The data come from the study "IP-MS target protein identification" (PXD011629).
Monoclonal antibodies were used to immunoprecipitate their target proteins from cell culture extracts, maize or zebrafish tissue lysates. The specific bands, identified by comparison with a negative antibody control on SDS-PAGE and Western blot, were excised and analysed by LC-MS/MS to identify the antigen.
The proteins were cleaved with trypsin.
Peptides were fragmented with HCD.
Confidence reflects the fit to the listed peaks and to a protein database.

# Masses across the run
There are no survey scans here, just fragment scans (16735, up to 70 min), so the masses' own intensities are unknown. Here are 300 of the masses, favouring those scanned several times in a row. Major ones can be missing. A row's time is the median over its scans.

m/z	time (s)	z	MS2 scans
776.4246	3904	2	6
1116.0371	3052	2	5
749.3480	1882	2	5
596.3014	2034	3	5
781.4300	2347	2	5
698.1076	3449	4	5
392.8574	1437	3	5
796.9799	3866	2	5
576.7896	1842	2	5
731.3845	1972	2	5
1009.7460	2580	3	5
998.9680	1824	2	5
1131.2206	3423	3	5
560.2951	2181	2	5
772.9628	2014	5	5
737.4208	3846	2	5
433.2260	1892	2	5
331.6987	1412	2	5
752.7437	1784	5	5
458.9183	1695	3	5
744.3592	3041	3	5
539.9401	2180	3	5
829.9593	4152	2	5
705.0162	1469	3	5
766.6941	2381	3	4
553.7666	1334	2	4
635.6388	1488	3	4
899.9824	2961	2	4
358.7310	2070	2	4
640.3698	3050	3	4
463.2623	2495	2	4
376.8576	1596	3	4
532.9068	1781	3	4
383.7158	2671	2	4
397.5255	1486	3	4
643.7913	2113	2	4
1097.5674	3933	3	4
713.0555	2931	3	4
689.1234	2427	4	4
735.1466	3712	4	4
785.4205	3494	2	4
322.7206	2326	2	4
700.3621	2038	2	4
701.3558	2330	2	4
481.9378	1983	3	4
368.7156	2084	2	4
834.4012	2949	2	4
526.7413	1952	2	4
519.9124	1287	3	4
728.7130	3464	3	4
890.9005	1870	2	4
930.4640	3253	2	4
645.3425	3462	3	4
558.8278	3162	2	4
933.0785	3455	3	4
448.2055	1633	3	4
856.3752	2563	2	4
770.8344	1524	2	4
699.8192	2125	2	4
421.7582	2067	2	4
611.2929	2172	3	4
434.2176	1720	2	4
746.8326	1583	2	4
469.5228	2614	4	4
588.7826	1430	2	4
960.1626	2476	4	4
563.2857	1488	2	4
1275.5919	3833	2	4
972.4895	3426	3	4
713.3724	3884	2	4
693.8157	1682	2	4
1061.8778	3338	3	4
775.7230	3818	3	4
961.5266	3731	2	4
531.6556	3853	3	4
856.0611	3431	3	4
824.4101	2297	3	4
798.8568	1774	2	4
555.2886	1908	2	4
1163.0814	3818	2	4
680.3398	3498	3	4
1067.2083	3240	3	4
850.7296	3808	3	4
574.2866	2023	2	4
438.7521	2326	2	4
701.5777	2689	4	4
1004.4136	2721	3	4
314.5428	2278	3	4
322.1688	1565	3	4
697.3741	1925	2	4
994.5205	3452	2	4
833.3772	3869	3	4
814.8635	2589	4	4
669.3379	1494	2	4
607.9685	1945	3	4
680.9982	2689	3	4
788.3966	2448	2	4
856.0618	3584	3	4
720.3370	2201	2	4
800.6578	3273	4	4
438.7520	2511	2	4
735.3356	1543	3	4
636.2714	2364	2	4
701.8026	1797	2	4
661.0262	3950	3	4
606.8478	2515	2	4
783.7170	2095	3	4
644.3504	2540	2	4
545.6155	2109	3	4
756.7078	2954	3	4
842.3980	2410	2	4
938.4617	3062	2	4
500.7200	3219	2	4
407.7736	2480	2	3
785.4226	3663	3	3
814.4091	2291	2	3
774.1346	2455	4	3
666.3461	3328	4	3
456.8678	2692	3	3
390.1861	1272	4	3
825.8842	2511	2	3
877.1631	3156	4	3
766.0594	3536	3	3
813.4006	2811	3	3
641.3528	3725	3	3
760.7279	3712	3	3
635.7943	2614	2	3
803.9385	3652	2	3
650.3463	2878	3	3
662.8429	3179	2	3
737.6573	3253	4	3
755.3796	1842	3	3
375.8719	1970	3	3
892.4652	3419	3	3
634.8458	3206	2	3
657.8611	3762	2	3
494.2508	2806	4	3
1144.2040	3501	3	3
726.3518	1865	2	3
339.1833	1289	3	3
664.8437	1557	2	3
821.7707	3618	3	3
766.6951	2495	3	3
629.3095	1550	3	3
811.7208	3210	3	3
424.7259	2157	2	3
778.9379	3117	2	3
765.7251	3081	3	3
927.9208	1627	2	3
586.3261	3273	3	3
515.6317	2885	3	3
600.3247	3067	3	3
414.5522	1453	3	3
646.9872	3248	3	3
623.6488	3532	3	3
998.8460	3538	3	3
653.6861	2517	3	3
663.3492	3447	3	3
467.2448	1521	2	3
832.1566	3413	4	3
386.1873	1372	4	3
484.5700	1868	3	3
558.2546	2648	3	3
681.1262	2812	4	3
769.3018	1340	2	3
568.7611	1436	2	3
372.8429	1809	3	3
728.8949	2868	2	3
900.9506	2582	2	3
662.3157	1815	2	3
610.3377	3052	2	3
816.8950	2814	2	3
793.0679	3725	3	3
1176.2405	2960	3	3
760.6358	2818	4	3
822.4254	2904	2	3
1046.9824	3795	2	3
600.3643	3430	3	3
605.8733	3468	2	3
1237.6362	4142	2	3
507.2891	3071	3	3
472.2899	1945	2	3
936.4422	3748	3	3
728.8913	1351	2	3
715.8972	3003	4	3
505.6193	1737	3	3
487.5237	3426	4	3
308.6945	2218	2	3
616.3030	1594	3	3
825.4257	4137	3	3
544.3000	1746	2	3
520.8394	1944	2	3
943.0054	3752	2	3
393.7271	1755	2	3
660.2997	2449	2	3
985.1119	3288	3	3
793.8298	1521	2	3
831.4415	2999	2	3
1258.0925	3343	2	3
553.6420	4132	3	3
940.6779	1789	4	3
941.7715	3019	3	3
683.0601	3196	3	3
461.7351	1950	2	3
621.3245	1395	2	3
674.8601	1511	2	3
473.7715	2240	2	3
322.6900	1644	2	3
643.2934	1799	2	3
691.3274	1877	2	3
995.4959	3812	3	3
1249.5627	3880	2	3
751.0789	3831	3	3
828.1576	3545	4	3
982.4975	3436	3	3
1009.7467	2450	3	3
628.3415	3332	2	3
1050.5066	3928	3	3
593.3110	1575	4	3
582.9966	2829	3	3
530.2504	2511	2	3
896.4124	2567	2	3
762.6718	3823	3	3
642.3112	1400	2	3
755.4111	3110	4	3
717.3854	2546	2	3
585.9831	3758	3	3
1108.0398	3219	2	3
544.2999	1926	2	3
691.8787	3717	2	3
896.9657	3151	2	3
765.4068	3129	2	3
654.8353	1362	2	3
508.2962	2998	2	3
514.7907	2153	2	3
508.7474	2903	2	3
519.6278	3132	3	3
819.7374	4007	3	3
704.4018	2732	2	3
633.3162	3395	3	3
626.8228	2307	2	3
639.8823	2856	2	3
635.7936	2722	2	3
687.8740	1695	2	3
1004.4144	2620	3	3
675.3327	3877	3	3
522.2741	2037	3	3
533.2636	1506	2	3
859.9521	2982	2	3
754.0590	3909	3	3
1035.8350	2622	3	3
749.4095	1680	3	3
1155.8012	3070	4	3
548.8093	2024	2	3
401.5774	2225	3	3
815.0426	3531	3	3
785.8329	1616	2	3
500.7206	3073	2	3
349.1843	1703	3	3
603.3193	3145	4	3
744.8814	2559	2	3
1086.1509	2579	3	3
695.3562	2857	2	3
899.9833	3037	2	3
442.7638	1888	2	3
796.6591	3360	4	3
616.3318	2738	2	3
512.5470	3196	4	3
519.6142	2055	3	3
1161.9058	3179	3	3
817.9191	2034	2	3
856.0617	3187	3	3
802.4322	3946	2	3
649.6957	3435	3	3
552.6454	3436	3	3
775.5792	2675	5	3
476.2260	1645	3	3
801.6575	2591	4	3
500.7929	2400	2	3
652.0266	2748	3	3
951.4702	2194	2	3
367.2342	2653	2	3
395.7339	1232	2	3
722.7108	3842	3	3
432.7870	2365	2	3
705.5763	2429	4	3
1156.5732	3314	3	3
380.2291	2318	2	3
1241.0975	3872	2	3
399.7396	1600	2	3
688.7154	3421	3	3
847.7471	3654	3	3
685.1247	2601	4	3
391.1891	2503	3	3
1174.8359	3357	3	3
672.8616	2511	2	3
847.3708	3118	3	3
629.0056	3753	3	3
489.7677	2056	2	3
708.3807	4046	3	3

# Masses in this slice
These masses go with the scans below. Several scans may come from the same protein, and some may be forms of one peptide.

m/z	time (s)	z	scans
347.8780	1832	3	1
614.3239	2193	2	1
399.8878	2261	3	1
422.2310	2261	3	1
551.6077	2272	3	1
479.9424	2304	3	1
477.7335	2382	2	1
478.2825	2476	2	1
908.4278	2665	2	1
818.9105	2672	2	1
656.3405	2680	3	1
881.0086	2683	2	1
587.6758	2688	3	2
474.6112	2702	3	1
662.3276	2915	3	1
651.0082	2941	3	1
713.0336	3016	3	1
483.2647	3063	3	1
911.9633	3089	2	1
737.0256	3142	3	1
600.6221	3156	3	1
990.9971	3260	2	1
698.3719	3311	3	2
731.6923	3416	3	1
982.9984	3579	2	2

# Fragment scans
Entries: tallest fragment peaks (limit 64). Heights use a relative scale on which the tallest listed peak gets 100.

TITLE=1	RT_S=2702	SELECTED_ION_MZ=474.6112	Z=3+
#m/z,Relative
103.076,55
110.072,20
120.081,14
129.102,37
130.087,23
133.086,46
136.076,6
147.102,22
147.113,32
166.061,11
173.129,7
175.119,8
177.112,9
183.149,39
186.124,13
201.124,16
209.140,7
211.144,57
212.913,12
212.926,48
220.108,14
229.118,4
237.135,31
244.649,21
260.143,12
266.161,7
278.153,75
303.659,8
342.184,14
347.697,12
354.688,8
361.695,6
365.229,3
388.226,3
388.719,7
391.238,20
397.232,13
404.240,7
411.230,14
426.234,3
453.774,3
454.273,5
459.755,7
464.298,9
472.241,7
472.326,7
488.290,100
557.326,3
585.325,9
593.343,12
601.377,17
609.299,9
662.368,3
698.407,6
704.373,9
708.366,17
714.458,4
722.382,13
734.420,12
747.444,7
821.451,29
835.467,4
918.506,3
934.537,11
Annotation: 488.29 y4, 278.15 y2, 211.14 LP internal, 183.15 LP-CO internal, 129.10 y1-H2O, 147.11 y1, 237.14 b2, 821.45 b7, 130.09 y1-NH3, 244.65 y4^2, 391.24 y3, 110.07 Imm-H, 601.38 y5, 708.37 b6, 201.12 VE-CO internal, 342.18 PIM internal, 411.23 b7^2, 593.34 b5, 260.14 y2-H2O, 934.54 b8, 464.30 b4, 354.69 b6^2, 266.16 HK internal, 209.14 a2, 472.24 KVED internal, 714.46 y6, 229.12 VE internal, 365.23 b3
Call: VHKVEDLLPIMK (prob. 0.99)
Source protein: Tetratricopeptide repeat protein 13 (TTC13, Q8NBP0, Homo sapiens)

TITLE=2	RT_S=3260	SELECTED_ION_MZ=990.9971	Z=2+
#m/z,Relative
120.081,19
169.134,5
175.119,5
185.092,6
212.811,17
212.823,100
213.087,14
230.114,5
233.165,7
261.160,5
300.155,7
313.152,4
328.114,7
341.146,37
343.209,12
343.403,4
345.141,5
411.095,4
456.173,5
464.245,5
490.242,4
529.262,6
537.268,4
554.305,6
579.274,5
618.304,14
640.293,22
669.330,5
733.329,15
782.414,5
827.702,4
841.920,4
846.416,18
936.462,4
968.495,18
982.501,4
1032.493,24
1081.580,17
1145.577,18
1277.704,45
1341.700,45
Annotation: 1341.70 y11, 1277.70 y11-CH4SO, 341.15 PDQ internal, 1032.49 y8, 640.29 b6, 1145.58 y9, 968.50 y8-CH4SO, 846.42 y7, 1081.58 y9-CH4SO, 733.33 y6, 618.30 y5, 343.21 y3, 328.11 DPD internal, 300.16 b3, 554.31 y5-CH4SO, 175.12 y1, 456.17 DPDQ internal, 669.33 y6-CH4SO, 782.41 y7-CH4SO, 490.24 y4, 537.27 PDQPV internal
Call: IADPDQPVLWLDQM[Oxidation]PAR (prob. 0.99)
Source protein: Tetratricopeptide repeat protein 13 (TTC13, Q8NBP0, Homo sapiens)

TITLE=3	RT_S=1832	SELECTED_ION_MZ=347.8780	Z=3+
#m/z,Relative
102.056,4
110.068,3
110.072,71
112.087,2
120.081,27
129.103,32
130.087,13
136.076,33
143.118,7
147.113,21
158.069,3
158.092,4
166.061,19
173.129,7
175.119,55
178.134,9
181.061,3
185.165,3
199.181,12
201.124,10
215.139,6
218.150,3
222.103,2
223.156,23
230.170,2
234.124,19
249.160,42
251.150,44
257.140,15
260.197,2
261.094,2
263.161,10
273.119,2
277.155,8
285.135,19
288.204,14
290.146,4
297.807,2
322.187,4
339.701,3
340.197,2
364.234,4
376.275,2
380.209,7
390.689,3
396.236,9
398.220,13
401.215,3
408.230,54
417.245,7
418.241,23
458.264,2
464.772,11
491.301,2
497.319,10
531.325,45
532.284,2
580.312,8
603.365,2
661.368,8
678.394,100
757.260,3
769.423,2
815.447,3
Annotation: 678.39 y5, 110.07 Imm-H, 175.12 y1, 408.23 y6^2, 531.33 y4, 251.15 LH internal, 120.08 Imm-F, 223.16 LH-CO internal, 418.24 y3, 285.14 HF internal, 257.14 HF-CO internal, 398.22 LHF internal, 199.18 a2, 464.77 y7^2, 661.37 y5-NH3, 290.15 y2, 364.23 b3, 158.09 y1-NH3, 339.70 y5^2, 815.45 y6, 401.22 y3-NH3, 273.12 y2-NH3, 112.09 Imm-R-NH3
Call: ILHFIKDR (prob. 0.99)
Source protein: Tetratricopeptide repeat protein 13 (TTC13, Q8NBP0, Homo sapiens)

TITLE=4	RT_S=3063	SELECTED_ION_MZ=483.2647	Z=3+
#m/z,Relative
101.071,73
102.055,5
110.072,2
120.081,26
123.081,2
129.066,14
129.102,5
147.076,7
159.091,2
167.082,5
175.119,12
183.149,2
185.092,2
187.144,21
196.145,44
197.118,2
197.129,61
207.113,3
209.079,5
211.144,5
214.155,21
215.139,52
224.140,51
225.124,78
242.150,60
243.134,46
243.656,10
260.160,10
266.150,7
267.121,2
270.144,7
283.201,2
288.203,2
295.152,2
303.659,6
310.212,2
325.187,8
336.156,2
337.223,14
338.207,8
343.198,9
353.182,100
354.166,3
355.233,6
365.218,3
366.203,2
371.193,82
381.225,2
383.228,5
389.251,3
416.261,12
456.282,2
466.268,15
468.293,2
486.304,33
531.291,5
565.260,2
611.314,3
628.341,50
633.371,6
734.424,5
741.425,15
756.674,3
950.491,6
Annotation: 371.19 PSVS internal, 197.13 b2-H2O, 215.14 b2, 486.30 y4, 120.08 Imm-F, 187.14 a2, 175.12 y1, 243.66 y4^2, 950.49 y8, 633.37 y5, 102.06 Imm-E, 734.42 y6, 389.25 y3, 468.29 y4-H2O, 288.20 y2
Call: TLPSVSETFPTLR (prob. 0.99)
Source protein: Tetratricopeptide repeat protein 13 (TTC13, Q8NBP0, Homo sapiens)

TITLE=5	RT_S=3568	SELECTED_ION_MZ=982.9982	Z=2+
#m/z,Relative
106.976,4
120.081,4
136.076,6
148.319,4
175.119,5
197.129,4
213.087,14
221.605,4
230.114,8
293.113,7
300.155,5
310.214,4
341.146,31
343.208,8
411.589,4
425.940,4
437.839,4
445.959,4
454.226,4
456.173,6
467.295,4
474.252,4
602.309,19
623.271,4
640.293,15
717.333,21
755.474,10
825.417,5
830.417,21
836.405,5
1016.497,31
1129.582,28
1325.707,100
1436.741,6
Relative to scan 2, this peptide measures about 16.00 Da lighter. Shared peaks include that scan's b3, b6, y1 and y3. Shifted by that mass: scan 2's y4 to 474.25, y5 to 602.31, y6 to 717.33, y7 to 830.42, y8 to 1016.50.
Annotation: 1325.71 y11, 341.15 PDQ internal, 1016.50 y8, 1129.58 y9, 830.42 y7, 717.33 y6, 602.31 y5, 640.29 b6, 213.09 DP internal, 343.21 y3, 1436.74 y12-NH3, 456.17 DPDQ internal, 300.16 b3, 175.12 y1, 623.27 b6-NH3, 310.21 PVL internal, 474.25 y4, 197.13 PV internal
Call: IADPDQPVLWLDQMPAR (prob. 0.99)
Source protein: Tetratricopeptide repeat protein 13 (TTC13, Q8NBP0, Homo sapiens)

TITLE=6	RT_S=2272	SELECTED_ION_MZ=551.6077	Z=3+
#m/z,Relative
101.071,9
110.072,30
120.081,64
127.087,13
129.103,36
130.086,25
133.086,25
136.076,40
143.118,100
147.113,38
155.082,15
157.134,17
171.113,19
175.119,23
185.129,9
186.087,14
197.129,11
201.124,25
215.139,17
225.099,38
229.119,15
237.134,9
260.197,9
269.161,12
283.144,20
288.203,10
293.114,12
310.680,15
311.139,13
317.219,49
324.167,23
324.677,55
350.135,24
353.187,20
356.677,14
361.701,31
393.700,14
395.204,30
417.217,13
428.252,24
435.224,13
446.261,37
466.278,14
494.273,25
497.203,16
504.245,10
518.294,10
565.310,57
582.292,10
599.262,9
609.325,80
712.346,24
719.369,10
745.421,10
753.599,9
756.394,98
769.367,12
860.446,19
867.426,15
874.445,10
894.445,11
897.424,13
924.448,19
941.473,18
Annotation: 143.12 a2, 756.39 y6, 609.33 y5, 120.08 Imm-F, 565.31 b6, 317.22 y3, 136.08 Imm-Y, 147.11 y1, 225.10 SH internal, 446.26 y4, 129.10 y1-H2O, 395.20 b4, 110.07 Imm-H, 201.12 LS internal, 494.27 b5, 130.09 y1-NH3, 712.35 b7, 350.14 YEG internal, 428.25 y4-H2O, 324.17 SHV internal, 283.14 FY-CO internal, 171.11 b2, 924.45 y8-NH3, 941.47 y8, 497.20 FYEG internal, 867.43 y7-NH3, 466.28 a5, 186.09 GQ internal, 356.68 b7^2, 311.14 FY internal, 897.42 b9, 769.37 b8, 293.11 YE internal, 101.07 Imm-Q, 260.20 y2, 237.13 HV internal
Call: GLSHVAM[Oxidation]GQFYEGIK (prob. 0.99)
Source protein: Tetratricopeptide repeat protein 13 (TTC13, Q8NBP0, Homo sapiens)

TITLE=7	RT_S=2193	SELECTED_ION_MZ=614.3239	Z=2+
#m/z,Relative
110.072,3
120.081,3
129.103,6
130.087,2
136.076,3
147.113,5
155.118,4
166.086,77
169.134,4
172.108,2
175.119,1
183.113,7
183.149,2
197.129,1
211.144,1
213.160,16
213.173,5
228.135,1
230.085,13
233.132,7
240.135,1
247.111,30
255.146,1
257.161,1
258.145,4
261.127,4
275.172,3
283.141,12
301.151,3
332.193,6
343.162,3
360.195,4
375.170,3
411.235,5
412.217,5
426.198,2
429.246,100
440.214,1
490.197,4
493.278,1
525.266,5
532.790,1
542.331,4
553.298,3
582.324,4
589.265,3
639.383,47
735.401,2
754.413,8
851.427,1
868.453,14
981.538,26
Annotation: 429.25 y4, 639.38 y6, 247.11 b2, 981.54 y9, 868.45 y8, 283.14 PGQ internal, 754.41 y7, 233.13 M[Oxidation]L-CO internal, 183.11 b2-CH4SO, 332.19 y3, 129.10 y1-H2O, 147.11 y1, 411.24 y4-H2O, 525.27 b5-CH4SO, 412.22 y4-NH3, 360.20 b3, 582.32 p-CH4SO^2, 490.20 M[Oxidation]LND internal, 261.13 M[Oxidation]L internal, 542.33 y5, 258.15 y2-NH3, 275.17 y2, 343.16 LND internal, 589.27 b5, 375.17 M[Oxidation]LN internal, 183.15 PL-CO internal, 735.40 b7-CH4SO, 130.09 y1-NH3, 257.16 y2-H2O, 228.14 LN internal, 211.14 PL internal, 851.43 y8-NH3, 493.28 PLPGQ internal, 440.21 LNDP internal
Call: VM[Oxidation]LNDPLPGQK (prob. 0.99)
Source protein: Tetratricopeptide repeat protein 13 (TTC13, Q8NBP0, Homo sapiens)

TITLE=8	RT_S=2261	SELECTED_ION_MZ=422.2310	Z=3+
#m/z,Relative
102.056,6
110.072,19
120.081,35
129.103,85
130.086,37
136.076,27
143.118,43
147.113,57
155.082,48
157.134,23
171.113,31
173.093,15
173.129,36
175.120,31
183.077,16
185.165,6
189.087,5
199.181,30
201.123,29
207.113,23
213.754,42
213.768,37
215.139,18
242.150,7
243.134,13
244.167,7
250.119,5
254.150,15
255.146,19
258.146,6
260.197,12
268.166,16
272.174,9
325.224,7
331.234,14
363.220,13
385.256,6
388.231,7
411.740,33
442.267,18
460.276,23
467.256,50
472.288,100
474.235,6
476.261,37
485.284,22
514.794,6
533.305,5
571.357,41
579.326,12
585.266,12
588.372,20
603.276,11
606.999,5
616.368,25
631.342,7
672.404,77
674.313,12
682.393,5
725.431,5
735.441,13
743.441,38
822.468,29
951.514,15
Annotation: 129.10 y1-H2O, 147.11 y1, 467.26 y8-H2O^2, 130.09 y1-NH3, 476.26 y8^2, 120.08 Imm-F, 411.74 y7^2, 822.47 y7, 460.28 y4, 588.37 y5, 442.27 y4-H2O, 183.08 b2-H2O, 173.09 a2, 951.51 y8, 331.23 y3, 735.44 y6, 260.20 y2, 102.06 a1
Call: EAIESFKEALK (prob. 0.99)
Source protein: Tetratricopeptide repeat protein 13 (TTC13, Q8NBP0, Homo sapiens)
Further peaks fit a co-eluting peptide: VATVSLPR, charge 2, m/z 421.76; its peaks: 171.11 b2, 175.12 y1, 272.17 y2, 385.26 y3, 472.29 y4, 571.36 y5, 672.40 y6, 743.44 y7

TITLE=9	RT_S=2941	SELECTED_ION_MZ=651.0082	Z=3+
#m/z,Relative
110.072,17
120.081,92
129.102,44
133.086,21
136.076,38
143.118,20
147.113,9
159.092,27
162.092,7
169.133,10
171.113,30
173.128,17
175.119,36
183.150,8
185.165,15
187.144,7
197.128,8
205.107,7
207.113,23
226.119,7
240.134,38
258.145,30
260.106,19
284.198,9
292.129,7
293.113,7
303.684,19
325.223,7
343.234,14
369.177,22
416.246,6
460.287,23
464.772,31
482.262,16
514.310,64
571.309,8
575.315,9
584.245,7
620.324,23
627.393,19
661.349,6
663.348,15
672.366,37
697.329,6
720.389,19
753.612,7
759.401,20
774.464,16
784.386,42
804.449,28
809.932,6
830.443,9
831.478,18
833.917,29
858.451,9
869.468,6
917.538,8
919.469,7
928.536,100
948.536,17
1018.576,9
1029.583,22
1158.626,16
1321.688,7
Annotation: 928.54 y8, 120.08 Imm-F, 514.31 y4, 240.13 b3-H2O, 136.08 Imm-Y, 175.12 y1, 464.77 y8^2, 171.11 b2, 258.15 b3, 1029.58 y9, 143.12 a2, 627.39 y5, 260.11 MQ internal, 831.48 y7, 774.46 y6, 1158.63 y10, 571.31 y10-NH3^2, 292.13 QY internal, 293.11 YE internal, 919.47 y16^2, 1321.69 y11, 416.25 y7^2, 661.35 y11^2
Call: LGSLMQYETPGFLPNKR (prob. 0.99)
Source protein: Tetratricopeptide repeat protein 13 (TTC13, Q8NBP0, Homo sapiens)
Further peaks fit a co-eluting peptide: KVTSVVFHPSQDLVFSASPDATIR, charge 4, m/z 651.10; its peaks: 460.29 y4, 575.32 y5, 672.37 y6, 759.40 y7

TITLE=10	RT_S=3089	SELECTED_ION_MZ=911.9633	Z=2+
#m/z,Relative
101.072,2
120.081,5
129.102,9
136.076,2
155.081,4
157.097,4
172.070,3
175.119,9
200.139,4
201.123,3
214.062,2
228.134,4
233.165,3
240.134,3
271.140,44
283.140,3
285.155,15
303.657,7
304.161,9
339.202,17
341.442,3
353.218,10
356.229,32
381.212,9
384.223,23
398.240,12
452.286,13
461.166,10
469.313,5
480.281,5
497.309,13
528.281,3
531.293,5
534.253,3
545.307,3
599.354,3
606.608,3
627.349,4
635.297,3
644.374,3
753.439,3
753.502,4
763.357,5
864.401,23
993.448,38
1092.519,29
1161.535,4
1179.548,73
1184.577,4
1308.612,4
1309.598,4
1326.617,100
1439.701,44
Annotation: 1326.62 y11, 1179.55 y10, 271.14 b3, 1439.70 y12, 993.45 y8, 356.23 a4, 1092.52 y9, 864.40 y7, 384.22 b4, 285.16 GNI internal, 497.31 b5, 398.24 GNIL internal, 304.16 y2, 175.12 y1, 129.10 a2, 120.08 Imm-F, 469.31 a5, 480.28 b5-NH3, 763.36 y6, 1161.54 y10-H2O, 228.13 NI internal, 200.14 NI-CO internal, 1309.60 y11-NH3, 1308.61 y11-H2O, 627.35 b6-NH3, 157.10 b2, 534.25 y4, 644.37 b6, 635.30 y5, 172.07 GN internal, 101.07 Imm-Q
Call: VGNILFSVETQTTEER (prob. 0.99)
Source protein: Tetratricopeptide repeat protein 13 (TTC13, Q8NBP0, Homo sapiens)

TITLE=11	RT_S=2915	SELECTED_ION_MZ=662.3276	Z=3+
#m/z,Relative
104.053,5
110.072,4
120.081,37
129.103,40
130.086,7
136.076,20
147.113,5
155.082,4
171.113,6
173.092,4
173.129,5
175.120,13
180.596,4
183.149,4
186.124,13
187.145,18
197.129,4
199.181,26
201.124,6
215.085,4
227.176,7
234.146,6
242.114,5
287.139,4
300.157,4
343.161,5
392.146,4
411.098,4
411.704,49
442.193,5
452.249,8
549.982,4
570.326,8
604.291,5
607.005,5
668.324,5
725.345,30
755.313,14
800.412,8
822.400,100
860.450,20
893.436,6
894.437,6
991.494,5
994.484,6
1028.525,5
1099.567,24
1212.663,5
Annotation: 822.40 y8, 411.70 y8^2, 129.10 y1-H2O, 120.08 Imm-F, 725.35 y7, 860.45 b8, 186.12 b2, 452.25 y4, 130.09 y1-NH3, 894.44 y9 isotope, 994.48 y10, 893.44 y9, 234.15 y2, 147.11 y1, 104.05 Imm-M, 991.49 b9, 242.11 PGS internal, 668.32 y6, 442.19 PGSEA internal, 392.15 DFE internal, 173.09 TA internal, 155.08 PG internal
Call: GKLVDFEAMTAPGSEAFSK (prob. 0.99)
Source protein: Tetratricopeptide repeat protein 13 (TTC13, Q8NBP0, Homo sapiens)

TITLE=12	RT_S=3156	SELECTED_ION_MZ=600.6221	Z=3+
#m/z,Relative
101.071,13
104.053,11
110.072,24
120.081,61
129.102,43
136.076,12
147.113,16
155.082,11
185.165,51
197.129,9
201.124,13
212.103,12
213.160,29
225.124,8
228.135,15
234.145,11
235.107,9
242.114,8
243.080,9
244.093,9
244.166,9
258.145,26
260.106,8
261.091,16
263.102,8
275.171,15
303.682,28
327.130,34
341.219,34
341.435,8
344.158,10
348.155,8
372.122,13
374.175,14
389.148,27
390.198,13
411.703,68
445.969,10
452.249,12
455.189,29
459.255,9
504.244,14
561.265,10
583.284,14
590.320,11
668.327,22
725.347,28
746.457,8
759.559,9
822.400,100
Compared with scan 11, this peptide measures about 185.12 Da lighter. Shared peaks include scan 11's y1, y2, y4, y6, y7, y8 and y8^2.
Annotation: 822.40 y8, 411.70 y8^2, 120.08 Imm-F, 185.17 a2, 129.10 y1-H2O, 213.16 b2, 725.35 y7, 668.33 y6, 147.11 y1, 452.25 y4, 104.05 Imm-M, 155.08 PG internal, 234.15 y2, 235.11 FS internal, 348.16 FEA internal, 263.10 DF internal, 242.11 PGS internal
Call: LVDFEAMTAPGSEAFSK (prob. 0.90)
Source protein: Tetratricopeptide repeat protein 13 (TTC13, Q8NBP0, Homo sapiens)

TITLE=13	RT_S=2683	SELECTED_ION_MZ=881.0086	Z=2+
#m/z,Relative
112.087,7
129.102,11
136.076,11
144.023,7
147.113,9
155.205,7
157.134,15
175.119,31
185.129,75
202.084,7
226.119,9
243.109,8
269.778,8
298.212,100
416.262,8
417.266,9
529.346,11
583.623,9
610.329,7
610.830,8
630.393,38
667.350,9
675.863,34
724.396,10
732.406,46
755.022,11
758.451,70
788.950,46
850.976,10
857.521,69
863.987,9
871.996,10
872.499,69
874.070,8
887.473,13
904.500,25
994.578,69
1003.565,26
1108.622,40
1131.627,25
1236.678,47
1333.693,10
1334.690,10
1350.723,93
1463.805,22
Annotation: 298.21 b3, 1350.72 y11, 185.13 b2, 758.45 y6, 994.58 y8, 857.52 y7, 872.50 p-NH3^2, 1236.68 y10, 732.41 y12^2, 788.95 y13^2, 1108.62 y9, 630.39 y5, 675.86 y11^2, 175.12 y1, 1003.57 b9, 1131.63 b10, 904.50 b8, 1463.81 y12, 157.13 a2, 887.47 b8-NH3, 529.35 y4, 1334.69 y11-NH3 isotope, 1333.69 y11-NH3, 872.00 p-H2O^2, 667.35 y11-NH3^2, 610.83 y10-NH3^2 isotope, 416.26 y3, 243.11 NQ internal, 610.33 y10-NH3^2, 112.09 Imm-R-NH3
Call: ALLLNQNHVQTLQLR (prob. 0.99)
Source protein: Tetratricopeptide repeat protein 13 (TTC13, Q8NBP0, Homo sapiens)

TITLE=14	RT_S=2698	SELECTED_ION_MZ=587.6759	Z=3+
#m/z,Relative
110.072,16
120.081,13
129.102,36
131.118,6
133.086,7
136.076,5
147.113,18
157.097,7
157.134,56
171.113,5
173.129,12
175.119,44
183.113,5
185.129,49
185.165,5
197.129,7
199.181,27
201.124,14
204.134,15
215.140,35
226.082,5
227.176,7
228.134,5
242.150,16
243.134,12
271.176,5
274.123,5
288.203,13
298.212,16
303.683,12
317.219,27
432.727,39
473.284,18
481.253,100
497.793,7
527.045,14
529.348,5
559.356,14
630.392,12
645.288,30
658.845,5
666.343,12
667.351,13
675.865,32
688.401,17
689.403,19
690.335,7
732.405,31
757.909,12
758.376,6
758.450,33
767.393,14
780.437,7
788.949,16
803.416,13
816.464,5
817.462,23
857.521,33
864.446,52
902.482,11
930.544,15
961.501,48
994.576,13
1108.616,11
The same neutral mass as scan 13, in a different charge state and at about the same time. Recurring here: that scan's y5, y6, y7, y8, y9, y11^2, y12^2 and y13^2.
Annotation: 157.13 a2, 185.13 b2, 175.12 y1, 758.45 y6, 857.52 y7, 675.87 y11^2, 732.41 y12^2, 110.07 Imm-H, 298.21 b3, 788.95 y13^2, 667.35 y11-NH3^2, 288.20 y2, 994.58 y8, 630.39 y5, 1108.62 y9, 780.44 y13-NH3^2, 497.79 y8^2, 529.35 y4, 271.18 y2-NH3
Call: ALLLNQNHVQTLQLR (prob. 0.99)
Source protein: Tetratricopeptide repeat protein 13 (TTC13, Q8NBP0, Homo sapiens)

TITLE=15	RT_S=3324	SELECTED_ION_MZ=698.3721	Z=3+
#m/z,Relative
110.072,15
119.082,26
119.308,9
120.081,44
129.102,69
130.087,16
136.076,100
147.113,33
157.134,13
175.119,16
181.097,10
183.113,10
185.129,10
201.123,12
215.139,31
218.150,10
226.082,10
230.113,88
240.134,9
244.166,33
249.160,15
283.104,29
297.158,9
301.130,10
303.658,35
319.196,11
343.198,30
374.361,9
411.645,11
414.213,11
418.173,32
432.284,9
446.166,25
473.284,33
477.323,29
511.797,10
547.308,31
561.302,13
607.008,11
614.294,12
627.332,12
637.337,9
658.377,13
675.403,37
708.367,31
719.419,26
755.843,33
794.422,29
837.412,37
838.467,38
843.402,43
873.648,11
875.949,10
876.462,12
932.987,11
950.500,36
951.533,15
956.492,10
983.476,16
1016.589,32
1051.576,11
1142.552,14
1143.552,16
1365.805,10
Annotation: 136.08 Imm-Y, 230.11 b2, 129.10 y1-H2O, 843.40 b7, 838.47 y7, 675.40 y6, 147.11 y1, 547.31 y5, 343.20 b3, 794.42 y14^2, 130.09 y1-NH3, 1143.55 b10 isotope, 110.07 Imm-H, 1142.55 b10, 658.38 y6-NH3, 201.12 y2-NH3, 319.20 y3, 414.21 LYH internal, 956.49 b8, 511.80 y9^2, 218.15 y2, 875.95 y15^2, 432.28 y4
Call: TQLYHAEIDALYKDLTAK (prob. 0.90)
Source protein: Tetratricopeptide repeat protein 13 (TTC13, Q8NBP0, Homo sapiens)

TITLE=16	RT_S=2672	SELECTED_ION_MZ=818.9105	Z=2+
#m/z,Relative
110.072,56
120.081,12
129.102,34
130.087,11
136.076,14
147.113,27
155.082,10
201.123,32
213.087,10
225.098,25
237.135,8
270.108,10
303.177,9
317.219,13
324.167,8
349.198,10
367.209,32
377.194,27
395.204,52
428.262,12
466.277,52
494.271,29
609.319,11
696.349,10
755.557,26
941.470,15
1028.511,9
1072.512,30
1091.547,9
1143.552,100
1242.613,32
Against scan 6, this peptide measures about 15.99 Da lighter. Shared peaks include that scan's b4, b5, y1, y3, y5 and y8. Shifted by that mass: that scan's b7 to 696.35.
Annotation: 1143.55 y10, 110.07 Imm-H, 395.20 b4, 466.28 a5, 129.10 y1-H2O, 201.12 LS internal, 1242.61 y11, 367.21 a4, 1072.51 y9, 494.27 b5, 377.19 b8^2, 147.11 y1, 225.10 SH internal, 941.47 y8, 136.08 Imm-Y, 317.22 y3, 120.08 Imm-F, 609.32 y5, 130.09 y1-NH3, 696.35 b7, 324.17 SHV internal, 237.14 HV internal
Call: GLSHVAMGQFYEGIK (prob. 0.99)
Source protein: Tetratricopeptide repeat protein 13 (TTC13, Q8NBP0, Homo sapiens)

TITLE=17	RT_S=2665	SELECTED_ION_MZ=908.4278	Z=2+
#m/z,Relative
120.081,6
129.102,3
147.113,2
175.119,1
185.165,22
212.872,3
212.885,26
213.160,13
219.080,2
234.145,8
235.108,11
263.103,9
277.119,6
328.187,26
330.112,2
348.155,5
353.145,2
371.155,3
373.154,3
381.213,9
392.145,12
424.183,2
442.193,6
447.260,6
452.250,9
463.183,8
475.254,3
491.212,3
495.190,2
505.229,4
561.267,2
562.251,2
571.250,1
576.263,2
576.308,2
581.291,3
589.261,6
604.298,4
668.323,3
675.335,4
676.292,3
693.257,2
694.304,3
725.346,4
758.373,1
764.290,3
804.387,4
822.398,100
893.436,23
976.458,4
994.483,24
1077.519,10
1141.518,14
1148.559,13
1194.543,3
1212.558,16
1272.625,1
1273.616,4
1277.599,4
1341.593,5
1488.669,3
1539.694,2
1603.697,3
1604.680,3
Against scan 12, this peptide measures about 16.00 Da heavier. Recurring here: scan 12's b2, y1, y2, y4, y6, y7 and y8.
Annotation: 822.40 y8, 328.19 b3, 994.48 y10, 893.44 y9, 185.17 a2, 1212.56 y12, 1141.52 y11, 1148.56 y12-CH4SO, 213.16 b2, 392.15 DFE internal, 235.11 FS internal, 1077.52 y11-CH4SO, 263.10 DF internal, 452.25 y4, 381.21 y3, 234.15 y2, 463.18 DFEA internal, 589.26 PGSEAF internal, 120.08 Imm-F, 447.26 a4, 442.19 PGSEA internal, 277.12 FE internal, 348.16 FEA internal, 1341.59 y13, 804.39 y8-H2O, 675.34 b6, 725.35 y7, 604.30 b5, 1277.60 y13-CH4SO, 371.16 PGSE internal, 581.29 y5, 491.21 VDFE internal, 129.10 y1-H2O, 1603.70 y15, 668.32 y6, 475.25 b4, 1488.67 y14, 1194.54 y12-H2O, 495.19 FEAM[Oxidation] internal, 1539.69 y15-CH4SO, 219.08 AM[Oxidation] internal, 147.11 y1, 758.37 b7-CH4SO
Call: LVDFEAM[Oxidation]TAPGSEAFSK (prob. 0.99)
Source protein: Tetratricopeptide repeat protein 13 (TTC13, Q8NBP0, Homo sapiens)

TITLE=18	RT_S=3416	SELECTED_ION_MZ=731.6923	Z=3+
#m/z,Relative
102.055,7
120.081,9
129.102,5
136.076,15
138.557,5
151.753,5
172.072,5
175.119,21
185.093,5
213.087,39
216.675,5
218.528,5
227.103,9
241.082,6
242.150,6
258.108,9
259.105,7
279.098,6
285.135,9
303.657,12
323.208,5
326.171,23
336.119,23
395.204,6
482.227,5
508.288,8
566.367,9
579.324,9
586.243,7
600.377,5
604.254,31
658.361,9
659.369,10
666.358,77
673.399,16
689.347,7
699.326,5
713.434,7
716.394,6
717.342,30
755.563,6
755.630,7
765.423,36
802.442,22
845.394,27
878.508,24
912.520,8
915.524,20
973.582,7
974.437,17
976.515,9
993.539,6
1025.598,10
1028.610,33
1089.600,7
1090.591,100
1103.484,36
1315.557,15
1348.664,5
Annotation: 1090.59 y10, 666.36 y6, 213.09 PD internal, 765.42 y7, 1103.48 b9, 604.25 b5, 717.34 b6, 845.39 b7, 878.51 y8, 326.17 PDL internal, 175.12 y1, 974.44 b8, 1315.56 b11, 136.08 Imm-Y, 120.08 Imm-F, 227.10 EP internal, 976.52 y9-NH3, 579.32 y5, 258.11 QE internal, 285.14 b2, 508.29 y4, 689.35 a6, 586.24 b5-H2O, 102.06 Imm-E, 395.20 y3, 993.54 y9, 242.15 LQ internal, 1348.66 y12, 699.33 b6-H2O, 185.09 PD-CO internal
Call: HFSTMLQEEPDLVSAIYGR (prob. 0.99)
Source protein: Tetratricopeptide repeat protein 13 (TTC13, Q8NBP0, Homo sapiens)

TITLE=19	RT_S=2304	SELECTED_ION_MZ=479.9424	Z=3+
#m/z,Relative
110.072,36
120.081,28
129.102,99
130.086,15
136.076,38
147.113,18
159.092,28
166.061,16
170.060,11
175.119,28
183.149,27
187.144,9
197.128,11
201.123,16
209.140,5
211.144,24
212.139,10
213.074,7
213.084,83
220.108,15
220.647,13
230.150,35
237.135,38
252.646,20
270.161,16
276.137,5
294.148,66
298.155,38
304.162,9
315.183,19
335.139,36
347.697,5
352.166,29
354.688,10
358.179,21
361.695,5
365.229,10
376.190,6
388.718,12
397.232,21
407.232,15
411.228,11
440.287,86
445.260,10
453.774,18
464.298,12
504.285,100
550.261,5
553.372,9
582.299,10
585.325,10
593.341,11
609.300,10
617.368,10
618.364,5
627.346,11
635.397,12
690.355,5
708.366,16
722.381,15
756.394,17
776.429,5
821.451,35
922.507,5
Against scan 1, the neutral mass is about 15.99 Da heavier. Shared peaks include that scan's b3, b4, b5, b6, b6^2, b7, b7^2 and y1. Shifted by that mass, divided by the ion's charge: that scan's y2 to 294.15, y3 to 407.23, y4 to 504.29, y4^2 to 252.65, y5 to 617.37.
Annotation: 504.29 y4, 129.10 y1-H2O, 440.29 y4-CH4SO, 294.15 y2, 237.14 b2, 110.07 Imm-H, 821.45 b7, 230.15 y2-CH4SO, 358.18 PIM[Oxidation] internal, 252.65 y4^2, 147.11 y1, 708.37 b6, 130.09 y1-NH3, 407.23 y3, 220.65 y4-CH4SO^2, 464.30 b4, 411.23 b7^2, 593.34 b5, 365.23 b3, 354.69 b6^2, 617.37 y5, 553.37 y5-CH4SO, 209.14 a2, 276.14 y2-H2O, 690.36 b6-H2O
Call: VHKVEDLLPIM[Oxidation]K (prob. 0.99)
Source protein: Tetratricopeptide repeat protein 13 (TTC13, Q8NBP0, Homo sapiens)

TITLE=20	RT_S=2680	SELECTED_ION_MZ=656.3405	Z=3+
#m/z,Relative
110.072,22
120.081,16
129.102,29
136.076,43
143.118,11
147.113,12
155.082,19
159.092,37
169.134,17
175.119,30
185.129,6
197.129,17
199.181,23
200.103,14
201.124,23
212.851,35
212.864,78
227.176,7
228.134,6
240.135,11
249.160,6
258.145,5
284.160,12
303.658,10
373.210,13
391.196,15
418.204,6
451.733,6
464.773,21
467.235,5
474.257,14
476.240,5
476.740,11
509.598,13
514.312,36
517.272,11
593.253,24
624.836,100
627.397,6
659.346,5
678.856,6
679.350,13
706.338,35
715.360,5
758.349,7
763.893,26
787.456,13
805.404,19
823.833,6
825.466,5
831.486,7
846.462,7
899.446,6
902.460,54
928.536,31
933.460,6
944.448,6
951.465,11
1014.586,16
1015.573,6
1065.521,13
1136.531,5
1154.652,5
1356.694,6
Compared with scan 9, this peptide measures about 16.00 Da heavier. Recurring here: scan 9's b3, y1, y4, y5, y7, y8 and y8^2.
Annotation: 136.08 Imm-Y, 514.31 y4, 928.54 y8, 175.12 y1, 464.77 y8^2, 120.08 Imm-F, 143.12 a2, 240.14 b3-H2O, 831.49 y7, 627.40 y5, 1136.53 b10, 258.15 b3
Call: LGSLM[Oxidation]QYETPGFLPNKR (prob. 0.90)
Source protein: Tetratricopeptide repeat protein 13 (TTC13, Q8NBP0, Homo sapiens)
Further peaks fit a co-eluting peptide: LLHSFHSELPVLSDSER, charge 3, m/z 656.01; its peaks: 227.18 b2, 391.20 y3, 593.25 y5, 706.34 y6, 805.40 y7, 902.46 y8, 951.47 b8

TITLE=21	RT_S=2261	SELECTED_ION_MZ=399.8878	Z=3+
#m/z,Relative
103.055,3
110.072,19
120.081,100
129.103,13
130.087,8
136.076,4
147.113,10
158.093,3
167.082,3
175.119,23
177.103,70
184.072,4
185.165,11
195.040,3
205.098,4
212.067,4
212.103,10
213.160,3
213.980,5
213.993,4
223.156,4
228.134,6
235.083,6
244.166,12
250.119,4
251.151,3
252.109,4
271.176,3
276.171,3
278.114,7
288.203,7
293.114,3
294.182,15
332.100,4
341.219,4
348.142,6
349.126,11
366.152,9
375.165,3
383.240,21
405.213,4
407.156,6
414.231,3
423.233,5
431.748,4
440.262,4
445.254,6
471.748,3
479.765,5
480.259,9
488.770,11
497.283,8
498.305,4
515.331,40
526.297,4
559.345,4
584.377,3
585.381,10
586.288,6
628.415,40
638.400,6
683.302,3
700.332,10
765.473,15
Annotation: 120.08 Imm-F, 177.10 a2, 628.42 y5, 515.33 y4, 175.12 y1, 383.24 y6^2, 110.07 Imm-H, 765.47 y6, 488.77 y8-NH3^2, 366.15 NNH internal, 497.28 y8^2, 288.20 y2, 228.13 IN internal, 252.11 NH internal, 498.31 y4-NH3, 440.26 y7^2, 205.10 b2, 341.22 INL internal, 431.75 y7-NH3^2, 223.16 HI-CO internal, 158.09 y1-NH3, 251.15 HI internal, 271.18 y2-NH3
Call: GFNNHINLIR (prob. 0.99)
Source protein: Tetratricopeptide repeat protein 13 (TTC13, Q8NBP0, Homo sapiens)

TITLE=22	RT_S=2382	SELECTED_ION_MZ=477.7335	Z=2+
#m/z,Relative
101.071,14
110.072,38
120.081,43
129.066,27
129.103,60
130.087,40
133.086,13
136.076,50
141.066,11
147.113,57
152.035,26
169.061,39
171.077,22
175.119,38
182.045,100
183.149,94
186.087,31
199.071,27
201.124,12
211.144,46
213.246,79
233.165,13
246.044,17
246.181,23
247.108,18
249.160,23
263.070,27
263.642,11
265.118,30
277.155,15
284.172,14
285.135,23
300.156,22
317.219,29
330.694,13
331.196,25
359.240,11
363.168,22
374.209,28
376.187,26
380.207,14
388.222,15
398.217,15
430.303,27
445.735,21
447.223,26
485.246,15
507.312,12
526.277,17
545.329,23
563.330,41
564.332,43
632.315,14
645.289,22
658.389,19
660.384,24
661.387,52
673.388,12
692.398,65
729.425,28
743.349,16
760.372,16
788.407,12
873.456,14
Annotation: 692.40 y6, 129.10 y1-H2O, 147.11 y1, 120.08 Imm-F, 130.09 y1-NH3, 317.22 y3, 263.07 b2, 430.30 y4, 199.07 b2-CH4SO, 545.33 y5, 246.18 y2, 645.29 b6-CH4SO, 445.74 p-CH4SO^2
Call: DM[Oxidation]FDIAVK (prob. 0.99)
Source protein: Tetratricopeptide repeat protein 13 (TTC13, Q8NBP0, Homo sapiens)
Further peaks fit a co-eluting peptide: GQPIYIQFSNHK, charge 3, m/z 477.92; its peaks: 186.09 b2, 284.17 y2, 398.22 y3, 485.25 y4, 632.32 y5, 760.37 y6, 873.46 y7

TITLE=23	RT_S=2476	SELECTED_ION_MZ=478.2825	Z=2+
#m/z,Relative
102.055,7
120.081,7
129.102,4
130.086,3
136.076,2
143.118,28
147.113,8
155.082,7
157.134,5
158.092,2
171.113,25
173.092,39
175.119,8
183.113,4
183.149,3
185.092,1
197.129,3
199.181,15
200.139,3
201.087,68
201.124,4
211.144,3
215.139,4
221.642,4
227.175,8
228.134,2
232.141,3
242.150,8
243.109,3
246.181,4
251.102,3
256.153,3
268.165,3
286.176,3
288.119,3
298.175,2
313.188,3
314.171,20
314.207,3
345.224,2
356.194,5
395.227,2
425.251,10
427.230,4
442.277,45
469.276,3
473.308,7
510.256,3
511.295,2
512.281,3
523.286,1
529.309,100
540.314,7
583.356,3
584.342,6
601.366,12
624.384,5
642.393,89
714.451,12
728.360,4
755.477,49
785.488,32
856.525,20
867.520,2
Annotation: 529.31 y5, 642.39 y6, 201.09 b2, 755.48 y7, 442.28 y4, 173.09 a2, 314.17 b3, 199.18 IL-CO internal, 425.25 y4-NH3, 175.12 y1, 227.18 IL internal, 102.06 Imm-E, 624.38 y6-H2O, 183.11 LS-H2O internal, 201.12 LS internal, 221.64 y4^2, 286.18 a3, 314.21 ILS internal, 183.15 PL-CO internal, 211.14 PL internal, 469.28 p-H2O^2, 232.14 y2, 268.17 PLG internal, 313.19 y6-NH3^2, 256.15 y5-H2O^2, 512.28 y5-NH3, 345.22 y3, 158.09 y1-NH3, 511.30 y5-H2O, 298.18 LSP internal, 185.09 SP internal
Call: AEILSPLGR (prob. 0.99)
Source protein: Tetratricopeptide repeat protein 13 (TTC13, Q8NBP0, Homo sapiens)
Further peaks fit a co-eluting peptide: VAALQNLVK, charge 2, m/z 478.30; its peaks: 147.11 y1, 171.11 b2, 242.15 b3, 246.18 y2, 473.31 y4, 601.37 y5, 714.45 y6, 785.49 y7, 856.53 y8

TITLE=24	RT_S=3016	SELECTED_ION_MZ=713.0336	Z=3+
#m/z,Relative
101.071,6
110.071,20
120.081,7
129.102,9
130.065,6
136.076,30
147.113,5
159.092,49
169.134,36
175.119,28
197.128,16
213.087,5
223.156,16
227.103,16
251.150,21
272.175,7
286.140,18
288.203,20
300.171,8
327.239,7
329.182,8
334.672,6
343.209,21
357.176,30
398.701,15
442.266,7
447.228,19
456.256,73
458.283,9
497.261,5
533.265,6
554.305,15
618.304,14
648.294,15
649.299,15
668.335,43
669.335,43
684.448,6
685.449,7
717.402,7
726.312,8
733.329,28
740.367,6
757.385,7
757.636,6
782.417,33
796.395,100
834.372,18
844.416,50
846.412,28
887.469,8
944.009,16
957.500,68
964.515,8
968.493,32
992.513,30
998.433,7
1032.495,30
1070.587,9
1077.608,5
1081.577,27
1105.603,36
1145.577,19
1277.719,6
Against scan 2, this peptide measures about 156.10 Da heavier. The peaks in common include scan 2's y1, y3, y5, y6, y7, y8 and y9. Moved by the same mass: that scan's b3 to 456.26 (b4 here), b6 to 796.40 (b7 here).
Annotation: 796.40 b7, 456.26 b4, 159.09 Imm-W, 669.34 y6-CH4SO, 668.34 b6, 169.13 PV-CO internal, 1105.60 b10, 782.42 y7-CH4SO, 968.49 y8-CH4SO, 357.18 LDQ internal, 992.51 b9, 1032.50 y8, 846.41 y7, 733.33 y6, 175.12 y1, 1081.58 y9-CH4SO, 343.21 y3, 447.23 b8^2, 1145.58 y9, 197.13 PV internal, 398.70 b7^2, 554.31 y5-CH4SO, 618.30 y5, 300.17 LW internal, 964.52 a9, 272.18 LW-CO internal, 101.07 Imm-Q, 334.67 b6^2, 213.09 DP internal, 1077.61 a10
Call: RIADPDQPVLWLDQM[Oxidation]PAR (prob. 0.99)
Source protein: Tetratricopeptide repeat protein 13 (TTC13, Q8NBP0, Homo sapiens)

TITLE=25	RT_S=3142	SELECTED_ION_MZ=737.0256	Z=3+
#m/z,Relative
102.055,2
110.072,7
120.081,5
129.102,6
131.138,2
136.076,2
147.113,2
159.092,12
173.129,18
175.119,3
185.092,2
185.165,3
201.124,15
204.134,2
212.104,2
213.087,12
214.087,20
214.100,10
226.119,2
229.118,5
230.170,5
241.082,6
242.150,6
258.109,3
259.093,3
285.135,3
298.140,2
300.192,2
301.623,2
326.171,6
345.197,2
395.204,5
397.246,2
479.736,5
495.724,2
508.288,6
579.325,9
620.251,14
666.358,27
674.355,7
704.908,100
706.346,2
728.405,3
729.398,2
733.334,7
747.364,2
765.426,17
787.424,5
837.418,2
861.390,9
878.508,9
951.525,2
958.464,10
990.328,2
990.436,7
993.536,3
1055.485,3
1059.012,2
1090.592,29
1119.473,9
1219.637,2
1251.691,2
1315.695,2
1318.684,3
Against scan 18, the neutral mass is about 16.00 Da heavier. Shared peaks include scan 18's y3, y4, y5, y6, y7, y8, y9 and y10. Moved by the same mass: that scan's b5 to 620.25, b6 to 733.33, b7 to 861.39, b8 to 990.44, b9 to 1119.47.
Annotation: 1090.59 y10, 666.36 y6, 765.43 y7, 620.25 b5, 1119.47 b9, 878.51 y8, 579.33 y5, 861.39 b7, 990.44 b8, 733.33 b6, 110.07 Imm-H, 326.17 PDL internal, 508.29 y4, 120.08 Imm-F, 395.20 y3, 993.54 y9, 285.14 b2, 175.12 y1, 1055.49 b9-CH4SO, 301.62 b5-H2O^2, 102.06 Imm-E, 300.19 LVS internal, 1219.64 y11, 495.72 b8^2, 136.08 Imm-Y
Call: HFSTM[Oxidation]LQEEPDLVSAIYGR (prob. 0.99)
Source protein: Tetratricopeptide repeat protein 13 (TTC13, Q8NBP0, Homo sapiens)

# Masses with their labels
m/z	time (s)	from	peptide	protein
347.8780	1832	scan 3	ILHFIKDR	TTC13
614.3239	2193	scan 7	VM[Oxidation]LNDPLPGQK	TTC13
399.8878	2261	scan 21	GFNNHINLIR	TTC13
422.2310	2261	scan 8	EAIESFKEALK	TTC13
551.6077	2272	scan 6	GLSHVAM[Oxidation]GQFYEGIK	TTC13
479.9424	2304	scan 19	VHKVEDLLPIM[Oxidation]K	TTC13
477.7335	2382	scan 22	DM[Oxidation]FDIAVK	TTC13
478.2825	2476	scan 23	AEILSPLGR	TTC13
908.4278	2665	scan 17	LVDFEAM[Oxidation]TAPGSEAFSK	TTC13
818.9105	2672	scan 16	GLSHVAMGQFYEGIK	TTC13
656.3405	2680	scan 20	LGSLM[Oxidation]QYETPGFLPNKR	TTC13
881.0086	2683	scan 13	ALLLNQNHVQTLQLR	TTC13
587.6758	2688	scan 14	ALLLNQNHVQTLQLR	TTC13
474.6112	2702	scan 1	VHKVEDLLPIMK	TTC13
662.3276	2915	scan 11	GKLVDFEAMTAPGSEAFSK	TTC13
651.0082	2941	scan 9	LGSLMQYETPGFLPNKR	TTC13
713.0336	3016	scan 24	RIADPDQPVLWLDQM[Oxidation]PAR	TTC13
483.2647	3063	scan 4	TLPSVSETFPTLR	TTC13
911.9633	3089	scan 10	VGNILFSVETQTTEER	TTC13
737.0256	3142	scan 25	HFSTM[Oxidation]LQEEPDLVSAIYGR	TTC13
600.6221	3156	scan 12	LVDFEAMTAPGSEAFSK	TTC13
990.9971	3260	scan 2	IADPDQPVLWLDQM[Oxidation]PAR	TTC13
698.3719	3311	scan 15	TQLYHAEIDALYKDLTAK	TTC13
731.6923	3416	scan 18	HFSTMLQEEPDLVSAIYGR	TTC13
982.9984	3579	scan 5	IADPDQPVLWLDQMPAR	TTC13

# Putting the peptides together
- Scans 1, 2, 3, 4, 5, 6, 7, 8, 9, 10, 11, 12, 13, 14, 15, 16, 17, 18, 19, 20, 21, 22, 23, 24 and 25: 18 peptides of Tetratricopeptide repeat protein 13 (TTC13, Q8NBP0, Homo sapiens). These scans cover residues 165-183, 223-231, 301-311, 343-357, 392-406, 411-421, 510-526, 564-571, 574-591, 596-605, 620-627, 650-661, 699-732, 795-813 and 830-842 of its 860 residues.